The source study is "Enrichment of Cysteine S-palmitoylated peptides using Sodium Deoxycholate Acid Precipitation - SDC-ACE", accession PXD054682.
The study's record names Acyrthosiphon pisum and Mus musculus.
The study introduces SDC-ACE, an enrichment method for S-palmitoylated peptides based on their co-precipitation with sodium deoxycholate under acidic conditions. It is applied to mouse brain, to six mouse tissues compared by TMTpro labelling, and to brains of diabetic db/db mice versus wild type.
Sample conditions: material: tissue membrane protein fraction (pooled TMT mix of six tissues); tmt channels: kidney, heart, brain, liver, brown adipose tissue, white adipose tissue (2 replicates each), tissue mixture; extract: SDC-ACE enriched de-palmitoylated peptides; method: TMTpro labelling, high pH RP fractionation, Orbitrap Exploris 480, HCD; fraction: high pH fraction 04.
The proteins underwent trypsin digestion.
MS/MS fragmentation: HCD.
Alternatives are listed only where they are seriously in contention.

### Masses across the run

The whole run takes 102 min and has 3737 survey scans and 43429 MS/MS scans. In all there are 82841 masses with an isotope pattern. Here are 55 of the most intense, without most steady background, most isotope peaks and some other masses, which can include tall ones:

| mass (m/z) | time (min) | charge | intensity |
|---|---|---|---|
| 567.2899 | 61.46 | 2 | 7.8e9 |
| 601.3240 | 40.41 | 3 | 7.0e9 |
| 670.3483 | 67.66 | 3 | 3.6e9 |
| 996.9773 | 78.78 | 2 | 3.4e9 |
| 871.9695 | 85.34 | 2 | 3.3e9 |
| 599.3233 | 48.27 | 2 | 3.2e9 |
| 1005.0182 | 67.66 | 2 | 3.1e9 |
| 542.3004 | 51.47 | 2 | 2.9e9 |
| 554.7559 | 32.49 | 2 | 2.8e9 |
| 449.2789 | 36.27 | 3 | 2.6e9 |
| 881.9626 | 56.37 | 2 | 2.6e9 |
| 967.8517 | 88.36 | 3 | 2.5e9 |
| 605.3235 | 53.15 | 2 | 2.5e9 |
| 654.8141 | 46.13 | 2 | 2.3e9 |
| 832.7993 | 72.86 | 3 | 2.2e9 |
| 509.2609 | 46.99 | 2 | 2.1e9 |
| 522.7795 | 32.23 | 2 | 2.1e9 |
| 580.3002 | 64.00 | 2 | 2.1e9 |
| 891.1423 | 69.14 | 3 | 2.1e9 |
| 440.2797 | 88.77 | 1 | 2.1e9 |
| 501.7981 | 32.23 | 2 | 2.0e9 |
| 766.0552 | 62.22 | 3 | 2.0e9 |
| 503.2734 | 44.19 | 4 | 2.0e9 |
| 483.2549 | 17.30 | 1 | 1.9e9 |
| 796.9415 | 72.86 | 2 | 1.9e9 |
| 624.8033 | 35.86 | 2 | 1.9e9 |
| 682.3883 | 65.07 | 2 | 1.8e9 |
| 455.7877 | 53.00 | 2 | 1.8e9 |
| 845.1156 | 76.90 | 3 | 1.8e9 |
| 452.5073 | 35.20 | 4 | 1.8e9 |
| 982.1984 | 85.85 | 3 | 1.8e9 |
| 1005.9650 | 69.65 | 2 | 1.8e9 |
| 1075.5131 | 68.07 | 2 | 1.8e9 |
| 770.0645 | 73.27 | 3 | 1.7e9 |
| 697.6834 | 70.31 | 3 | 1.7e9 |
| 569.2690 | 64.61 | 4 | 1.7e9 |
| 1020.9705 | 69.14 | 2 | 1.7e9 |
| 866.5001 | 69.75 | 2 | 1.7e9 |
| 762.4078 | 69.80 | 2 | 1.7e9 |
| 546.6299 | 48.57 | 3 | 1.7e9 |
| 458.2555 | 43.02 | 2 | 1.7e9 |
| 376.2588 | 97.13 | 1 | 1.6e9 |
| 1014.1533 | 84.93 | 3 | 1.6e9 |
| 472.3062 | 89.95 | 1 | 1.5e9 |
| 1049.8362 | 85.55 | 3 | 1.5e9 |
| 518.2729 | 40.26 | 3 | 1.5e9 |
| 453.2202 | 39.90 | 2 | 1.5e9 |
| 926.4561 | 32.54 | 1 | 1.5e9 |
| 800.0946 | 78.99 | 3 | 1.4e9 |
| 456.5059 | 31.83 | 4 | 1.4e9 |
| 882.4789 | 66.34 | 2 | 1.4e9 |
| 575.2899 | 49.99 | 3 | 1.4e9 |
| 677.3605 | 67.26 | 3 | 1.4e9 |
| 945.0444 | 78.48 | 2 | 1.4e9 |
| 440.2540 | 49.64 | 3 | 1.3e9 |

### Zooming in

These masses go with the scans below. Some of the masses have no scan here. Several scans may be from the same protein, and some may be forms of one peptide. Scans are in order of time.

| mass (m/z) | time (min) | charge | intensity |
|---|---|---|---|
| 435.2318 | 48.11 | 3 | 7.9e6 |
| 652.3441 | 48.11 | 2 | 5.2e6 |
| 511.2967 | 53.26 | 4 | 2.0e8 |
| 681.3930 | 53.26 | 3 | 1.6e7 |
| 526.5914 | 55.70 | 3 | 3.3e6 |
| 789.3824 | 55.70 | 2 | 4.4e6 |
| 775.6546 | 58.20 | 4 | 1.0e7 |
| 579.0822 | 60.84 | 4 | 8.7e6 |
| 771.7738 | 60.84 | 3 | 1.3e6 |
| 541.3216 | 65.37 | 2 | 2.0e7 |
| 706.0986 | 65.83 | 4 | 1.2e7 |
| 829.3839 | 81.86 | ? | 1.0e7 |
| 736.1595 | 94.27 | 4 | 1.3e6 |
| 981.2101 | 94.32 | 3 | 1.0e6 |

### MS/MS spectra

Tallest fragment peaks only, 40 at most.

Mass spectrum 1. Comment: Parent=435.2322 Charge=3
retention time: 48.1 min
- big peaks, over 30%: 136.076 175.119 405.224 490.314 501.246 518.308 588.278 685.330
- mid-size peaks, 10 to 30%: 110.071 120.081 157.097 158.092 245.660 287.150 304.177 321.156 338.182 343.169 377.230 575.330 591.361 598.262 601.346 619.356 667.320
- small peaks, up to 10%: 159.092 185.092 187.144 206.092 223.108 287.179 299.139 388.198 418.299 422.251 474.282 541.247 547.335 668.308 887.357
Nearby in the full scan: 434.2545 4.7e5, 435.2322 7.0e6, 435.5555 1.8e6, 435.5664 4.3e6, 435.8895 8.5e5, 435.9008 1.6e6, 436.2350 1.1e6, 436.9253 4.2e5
Marked peaks: 175.119 y1 +R; 338.182 y2 +Y; 501.246 y3 +Y; 588.278 y4 +S; 685.330 y5 +P; 343.169 y5(2+); 304.177 b2 +FR; 405.224 b3 +T; 518.308 b4 +L; 619.356 b5 +T; 158.092 y1-NH3; 321.156 y2-NH3; 667.320 y5-H2O; 668.308 y5-NH3; 287.150 b2-NH3; 388.198 b3-NH3; 601.346 b5-H2O; 377.230 a3; 490.314 a4; 591.361 a5; 157.097 PS-CO internal; 185.092 PS internal; 120.081 Imm-F; 136.076 Imm-Y
Candidates:
* FRTLTPSYYR, probability 99%

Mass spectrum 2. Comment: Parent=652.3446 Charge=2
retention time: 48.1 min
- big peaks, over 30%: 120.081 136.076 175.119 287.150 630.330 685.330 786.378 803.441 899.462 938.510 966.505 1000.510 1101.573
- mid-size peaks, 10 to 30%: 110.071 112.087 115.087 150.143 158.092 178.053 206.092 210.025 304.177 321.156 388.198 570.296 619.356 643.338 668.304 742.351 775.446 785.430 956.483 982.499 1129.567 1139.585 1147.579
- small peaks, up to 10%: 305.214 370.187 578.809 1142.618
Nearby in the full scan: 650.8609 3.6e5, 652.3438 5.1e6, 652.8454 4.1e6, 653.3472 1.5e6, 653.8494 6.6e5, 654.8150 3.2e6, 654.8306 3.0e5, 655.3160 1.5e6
Same neutral mass as scan 1, in a different charge state and at about the same time. The peaks in common include that scan's b2, b5, y1 and y5.
Marked peaks: 175.119 y1 +R; 685.330 y5; 786.378 y6 +T; 899.462 y7 +L; 1000.510 y8 +T; 578.809 y9(2+) +R; 304.177 b2 +FR; 619.356 b5 +TLT; 803.441 b7 +PS; 966.505 b8 +Y; 1129.567 b9 +Y; 158.092 y1-NH3; 321.156 y2-NH3; 668.304 y5-NH3; 982.499 y8-H2O; 1139.585 y9-NH3; 570.296 y9-NH3(2+); 287.150 b2-NH3; 388.198 b3-NH3; 785.430 b7-H2O; 775.446 a7; 938.510 a8; 1101.573 a9; 643.338 parent-H2O(2+); 112.087 Imm-R-NH3; 120.081 Imm-F; 136.076 Imm-Y
Candidates:
* FRTLTPSYYR, probability 99%

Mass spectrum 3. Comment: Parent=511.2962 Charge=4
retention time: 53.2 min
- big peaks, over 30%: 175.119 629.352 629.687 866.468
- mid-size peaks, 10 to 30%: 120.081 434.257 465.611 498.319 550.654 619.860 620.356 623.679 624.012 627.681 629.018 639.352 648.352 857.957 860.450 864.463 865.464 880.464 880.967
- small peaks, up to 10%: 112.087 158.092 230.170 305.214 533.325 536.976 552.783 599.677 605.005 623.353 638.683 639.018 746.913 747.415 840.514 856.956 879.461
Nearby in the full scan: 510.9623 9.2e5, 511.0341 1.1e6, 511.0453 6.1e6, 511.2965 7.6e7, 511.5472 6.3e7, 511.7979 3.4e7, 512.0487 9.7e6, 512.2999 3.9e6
Marked peaks: 175.119 y1 +R; 498.319 y6(2+); 619.860 y8(2+) +NE; 465.611 y9(3+) +R; 536.976 y11(3+) +VD; 434.257 b1 +(tmtpro)-E; 533.325 b2 +V; 648.352 b3 +D; 552.783 b7(2+); 550.654 b9(3+) +LK(tmtpro); 599.677 b10(3+) +F; 623.353 b11(3+) +A; 158.092 y1-NH3; 746.913 y10-NH3(2+); 620.356 a3; 112.087 Imm-R-NH3; 120.081 Imm-F; 305.214 whole tag; 747.415 y10-NH3(2+)+i
Candidates:
* (tmtpro)-EVDRNEGLK(tmtpro)FAR, probability 99%

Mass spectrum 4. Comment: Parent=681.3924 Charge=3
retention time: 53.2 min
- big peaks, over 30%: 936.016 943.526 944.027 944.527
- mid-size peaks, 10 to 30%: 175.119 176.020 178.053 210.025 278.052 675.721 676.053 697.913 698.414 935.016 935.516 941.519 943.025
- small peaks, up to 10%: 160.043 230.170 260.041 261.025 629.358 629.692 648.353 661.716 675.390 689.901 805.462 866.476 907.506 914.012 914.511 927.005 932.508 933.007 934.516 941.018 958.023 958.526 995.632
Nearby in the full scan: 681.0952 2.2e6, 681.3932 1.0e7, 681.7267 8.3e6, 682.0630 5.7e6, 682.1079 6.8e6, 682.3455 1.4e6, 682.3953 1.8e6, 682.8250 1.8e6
Marked peaks: 175.119 y1 +R; 995.632 y6; 697.913 y9(2+) +RNE; 648.353 b3 +(tmtpro)-EVD; 675.390 parent-H2O(3+); 675.721 parent-NH3(3+); 676.053 parent-NH3(3+)+i; 698.414 y9(2+)+i
Candidates:
* (tmtpro)-EVDRNEGLK(tmtpro)FAR, probability 90%

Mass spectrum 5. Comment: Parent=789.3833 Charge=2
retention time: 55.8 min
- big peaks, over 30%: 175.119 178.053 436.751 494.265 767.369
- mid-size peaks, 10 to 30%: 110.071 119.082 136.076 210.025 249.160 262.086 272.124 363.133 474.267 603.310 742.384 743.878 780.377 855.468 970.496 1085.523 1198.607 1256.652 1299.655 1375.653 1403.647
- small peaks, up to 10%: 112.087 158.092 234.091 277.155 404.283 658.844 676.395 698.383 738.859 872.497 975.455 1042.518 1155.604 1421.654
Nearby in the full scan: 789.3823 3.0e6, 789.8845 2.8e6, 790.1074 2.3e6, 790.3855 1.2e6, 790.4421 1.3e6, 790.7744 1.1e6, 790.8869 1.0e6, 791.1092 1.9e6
Marked peaks: 175.119 y1 +R; 474.267 y4 +GIE; 603.310 y5 +E; 872.497 y7 +LR; 436.751 y7(2+); 494.265 y8(2+) +D; 658.844 y11(2+) +TLD; 738.859 y12(2+) +C(cam); 262.086 b2 +TC(cam); 363.133 b3 +T; 975.455 b8; 1403.647 b12; 158.092 y1-NH3; 742.384 y6-NH3; 855.468 y7-NH3; 970.496 y8-NH3; 1085.523 y9-NH3; 1198.607 y10-NH3; 1299.655 y11-NH3; 234.091 a2; 1375.653 a12; 780.377 parent-H2O(2+); 112.087 Imm-R-NH3
Candidates:
* TC(cam)TLDDLREGIER, probability 99%

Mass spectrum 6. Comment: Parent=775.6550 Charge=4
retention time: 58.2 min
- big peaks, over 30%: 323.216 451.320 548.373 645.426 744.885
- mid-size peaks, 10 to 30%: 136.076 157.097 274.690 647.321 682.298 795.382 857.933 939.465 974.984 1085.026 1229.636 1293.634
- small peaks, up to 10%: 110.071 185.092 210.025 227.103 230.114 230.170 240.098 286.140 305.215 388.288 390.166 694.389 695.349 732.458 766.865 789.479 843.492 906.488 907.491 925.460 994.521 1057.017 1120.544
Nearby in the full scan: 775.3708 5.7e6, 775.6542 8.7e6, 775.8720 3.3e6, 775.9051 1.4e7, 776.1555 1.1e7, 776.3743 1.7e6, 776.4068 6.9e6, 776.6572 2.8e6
Marked peaks: 451.320 y1 +K(tmtpro); 548.373 y2 +P; 274.690 y2(2+); 645.426 y3 +P; 323.216 y3(2+); 732.458 y4 +S; 789.479 y5 +G; 157.097 b2 +VG; 286.140 b3 +E; 682.298 b6 +VC(cam)H; 795.382 b7 +I; 744.885 b10(2+) +TC(cam)K(tmtpro); 857.933 b12(2+) +PE; 939.465 b13(2+) +Y; 974.984 b14(2+) +A; 1085.026 b16(2+) +YG; 1120.544 b17(2+) +A; 843.492 y6-NH3; 185.092 SP internal; 227.103 PE internal; 390.166 PEY internal; 694.389 TC(cam)K(tmtpro) internal; 110.071 Imm-H; 136.076 Imm-Y; 305.215 whole tag
Candidates:
* VGEVC(cam)HITC(cam)K(tmtpro)PEYAYGAAGSPPK(tmtpro), probability 99%

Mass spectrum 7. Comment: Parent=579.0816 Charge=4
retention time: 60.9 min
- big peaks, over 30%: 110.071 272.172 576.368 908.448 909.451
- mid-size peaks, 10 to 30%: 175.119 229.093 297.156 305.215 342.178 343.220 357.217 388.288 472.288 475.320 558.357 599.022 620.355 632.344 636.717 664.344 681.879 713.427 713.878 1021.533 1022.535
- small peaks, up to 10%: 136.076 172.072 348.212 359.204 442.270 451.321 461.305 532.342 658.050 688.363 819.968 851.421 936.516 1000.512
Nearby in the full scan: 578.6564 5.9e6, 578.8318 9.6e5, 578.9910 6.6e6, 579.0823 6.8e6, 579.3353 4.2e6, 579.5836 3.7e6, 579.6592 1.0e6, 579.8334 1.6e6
Marked peaks: 175.119 y1 +R; 272.172 y2 +P; 1000.512 y8; 664.344 y11(2+) +NGR; 713.878 y12(2+) +V; 620.355 y13(3+) +K(tmtpro); 658.050 y14(3+) +I; 172.072 b2 +GN; 229.093 b3 +G; 342.178 b4 +L; 936.516 y8-CH4SO; 632.344 y11-CH4SO(2+); 681.879 y12-CH4SO(2+); 305.215 whole tag
Candidates:
* GNGLIK(tmtpro)VNGRPLEM(ox)IEPR, probability 95%

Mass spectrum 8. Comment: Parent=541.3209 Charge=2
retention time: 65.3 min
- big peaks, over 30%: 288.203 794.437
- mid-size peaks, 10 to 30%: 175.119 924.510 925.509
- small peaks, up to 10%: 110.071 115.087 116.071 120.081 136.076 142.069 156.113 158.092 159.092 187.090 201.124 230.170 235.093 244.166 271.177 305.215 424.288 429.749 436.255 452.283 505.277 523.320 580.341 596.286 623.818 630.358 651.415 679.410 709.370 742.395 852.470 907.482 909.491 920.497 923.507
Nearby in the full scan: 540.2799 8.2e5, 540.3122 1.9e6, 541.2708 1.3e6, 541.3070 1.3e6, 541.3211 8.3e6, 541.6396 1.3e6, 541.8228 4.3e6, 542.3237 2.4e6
Marked peaks: 175.119 y1 +R; 288.203 y2 +I; 630.358 y6; 452.283 b1 +(tmtpro)-F; 523.320 b2 +A; 580.341 b3 +G; 679.410 b4 +V; 794.437 b5 +D; 158.092 y1-NH3; 271.177 y2-NH3; 424.288 a1; 651.415 a4; 120.081 Imm-F; 305.215 whole tag
Candidates:
* (tmtpro)-FAGVDIR, probability 98%

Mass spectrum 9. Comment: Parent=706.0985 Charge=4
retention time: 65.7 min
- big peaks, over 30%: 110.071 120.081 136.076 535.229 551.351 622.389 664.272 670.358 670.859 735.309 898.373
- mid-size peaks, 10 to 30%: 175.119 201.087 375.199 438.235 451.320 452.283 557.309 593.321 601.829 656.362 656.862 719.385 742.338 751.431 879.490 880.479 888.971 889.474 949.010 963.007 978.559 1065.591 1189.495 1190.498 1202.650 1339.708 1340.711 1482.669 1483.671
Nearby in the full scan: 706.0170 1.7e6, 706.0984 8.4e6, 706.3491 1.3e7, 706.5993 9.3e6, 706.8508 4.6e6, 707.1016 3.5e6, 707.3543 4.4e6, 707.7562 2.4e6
Marked peaks: 175.119 y1 +R; 375.199 y3 +AE; 535.229 y4 +C(cam); 664.272 y5 +E; 735.309 y6 +A; 898.373 y7 +Y; 1189.495 y10 +SGF; 1482.669 y13 +PPV; 452.283 b1 +(tmtpro)-F; 551.351 b2 +V; 622.389 b3 +A; 751.431 b4 +E; 879.490 b5 +Q; 978.559 b6 +V; 1065.591 b7 +S; 1202.650 b8 +H; 601.829 b8(2+); 1339.708 b9 +H; 670.358 b9(2+); 888.971 b14(2+); 593.321 b8-NH3(2+); 201.087 AE internal; 438.235 PPVSG internal; 110.071 Imm-H; 120.081 Imm-F; 136.076 Imm-Y; 670.859 b9(2+)+i; 889.474 b14(2+)+i; 1190.498 y10+i; 1340.711 b9+i; 1483.671 y13+i
Candidates:
* (tmtpro)-FVAEQVSHHPPVSGFYAEC(cam)AER, probability 99%

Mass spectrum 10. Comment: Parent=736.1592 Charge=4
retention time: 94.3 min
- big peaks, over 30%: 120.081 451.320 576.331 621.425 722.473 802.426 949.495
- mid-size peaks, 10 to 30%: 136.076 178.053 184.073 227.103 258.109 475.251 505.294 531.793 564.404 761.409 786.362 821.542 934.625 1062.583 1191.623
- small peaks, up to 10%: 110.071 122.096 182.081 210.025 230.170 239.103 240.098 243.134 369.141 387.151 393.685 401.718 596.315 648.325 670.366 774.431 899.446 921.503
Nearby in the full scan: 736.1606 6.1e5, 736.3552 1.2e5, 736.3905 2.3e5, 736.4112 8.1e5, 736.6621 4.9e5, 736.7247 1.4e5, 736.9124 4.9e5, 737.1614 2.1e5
Marked peaks: 451.320 y1 +K(tmtpro); 564.404 y2 +I; 621.425 y3 +G; 722.473 y4 +T; 821.542 y5 +V; 934.625 y6 +L; 505.294 b2 +(tmtpro)-AE; 576.331 b3 +A; 802.426 b5 +PE; 949.495 b6 +F; 1062.583 b7 +I; 1191.623 b8 +E; 774.431 a5; 921.503 a6; 227.103 PE internal; 240.098 EQ-H2O internal; 243.134 IE internal; 258.109 EQ internal; 369.141 EQE-H2O internal; 387.151 EQE internal; 120.081 Imm-F
Candidates:
* (tmtpro)-AEAPEFIEMSVEQEILVTGIK(tmtpro), probability 99%

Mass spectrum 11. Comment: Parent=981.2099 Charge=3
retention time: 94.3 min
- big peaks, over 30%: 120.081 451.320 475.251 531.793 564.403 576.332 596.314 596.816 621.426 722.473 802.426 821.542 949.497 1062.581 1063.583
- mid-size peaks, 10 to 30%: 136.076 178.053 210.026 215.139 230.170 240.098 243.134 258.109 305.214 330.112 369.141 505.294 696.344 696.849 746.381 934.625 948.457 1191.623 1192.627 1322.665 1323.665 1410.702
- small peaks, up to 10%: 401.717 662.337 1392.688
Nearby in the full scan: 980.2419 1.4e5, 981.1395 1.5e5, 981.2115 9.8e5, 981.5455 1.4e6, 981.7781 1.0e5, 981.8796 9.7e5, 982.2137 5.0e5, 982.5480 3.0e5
The same neutral mass as scan 10, in a different charge state and at about the same time. Shared peaks include scan 10's b7, b8, y1, y2, y3, y4, y5 and y6.
Marked peaks: 451.320 y1 +K(tmtpro); 564.403 y2 +I; 621.426 y3 +G; 722.473 y4 +T; 821.542 y5 +V; 934.625 y6 +L; 505.294 b2 +(tmtpro)-AE; 576.332 b3 +A; 802.426 b5 +PE; 949.497 b6 +F; 1062.581 b7 +I; 1191.623 b8 +E; 1322.665 b9 +M; 215.139 IE-CO internal; 240.098 EQ-H2O internal; 243.134 IE internal; 258.109 EQ internal; 120.081 Imm-F; 305.214 whole tag; 1063.583 b7+i; 1192.627 b8+i; 1323.665 b9+i
Candidates:
* (tmtpro)-AEAPEFIEMSVEQEILVTGIK(tmtpro), probability 99%

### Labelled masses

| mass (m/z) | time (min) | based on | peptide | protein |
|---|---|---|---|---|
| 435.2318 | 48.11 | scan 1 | FRTLTPSYYR | Rab18 |
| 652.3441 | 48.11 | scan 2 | FRTLTPSYYR | Rab18 |
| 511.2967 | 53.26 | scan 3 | (tmtpro)-EVDRNEGLK(tmtpro)FAR | Rab18 |
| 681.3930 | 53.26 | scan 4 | (tmtpro)-EVDRNEGLK(tmtpro)FAR | Rab18 |
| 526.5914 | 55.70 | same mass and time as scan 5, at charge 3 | TC(cam)TLDDLREGIER | Vps13c |
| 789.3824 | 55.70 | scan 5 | TC(cam)TLDDLREGIER | Vps13c |
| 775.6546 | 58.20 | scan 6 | VGEVC(cam)HITC(cam)K(tmtpro)PEYAYGAAGSPPK(tmtpro) | Fkbp4 |
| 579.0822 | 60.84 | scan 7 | GNGLIK(tmtpro)VNGRPLEM(ox)IEPR | Rps16 |
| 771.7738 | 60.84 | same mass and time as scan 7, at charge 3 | GNGLIK(tmtpro)VNGRPLEM(ox)IEPR | Rps16 |
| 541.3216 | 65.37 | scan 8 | (tmtpro)-FAGVDIR | Rps16 |
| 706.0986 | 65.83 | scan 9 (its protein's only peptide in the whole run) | (tmtpro)-FVAEQVSHHPPVSGFYAEC(cam)AER | Osbpl11 (rests on one peptide) |
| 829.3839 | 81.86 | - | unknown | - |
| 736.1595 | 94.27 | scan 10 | (tmtpro)-AEAPEFIEMSVEQEILVTGIK(tmtpro) | Atp5f1b |
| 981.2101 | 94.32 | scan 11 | (tmtpro)-AEAPEFIEMSVEQEILVTGIK(tmtpro) | Atp5f1b |

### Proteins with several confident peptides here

- Scans 1, 2, 3 and 4: 2 peptides of Ras-related protein Rab-18 (Rab18, P35293). These scans cover residues 70-79 and 130-141 of its 206 residues.
- Scans 7 and 8: 2 peptides of Small ribosomal subunit protein uS9 (Rps16, P14131). These scans cover residues 28-45 and 63-69 of its 146 residues.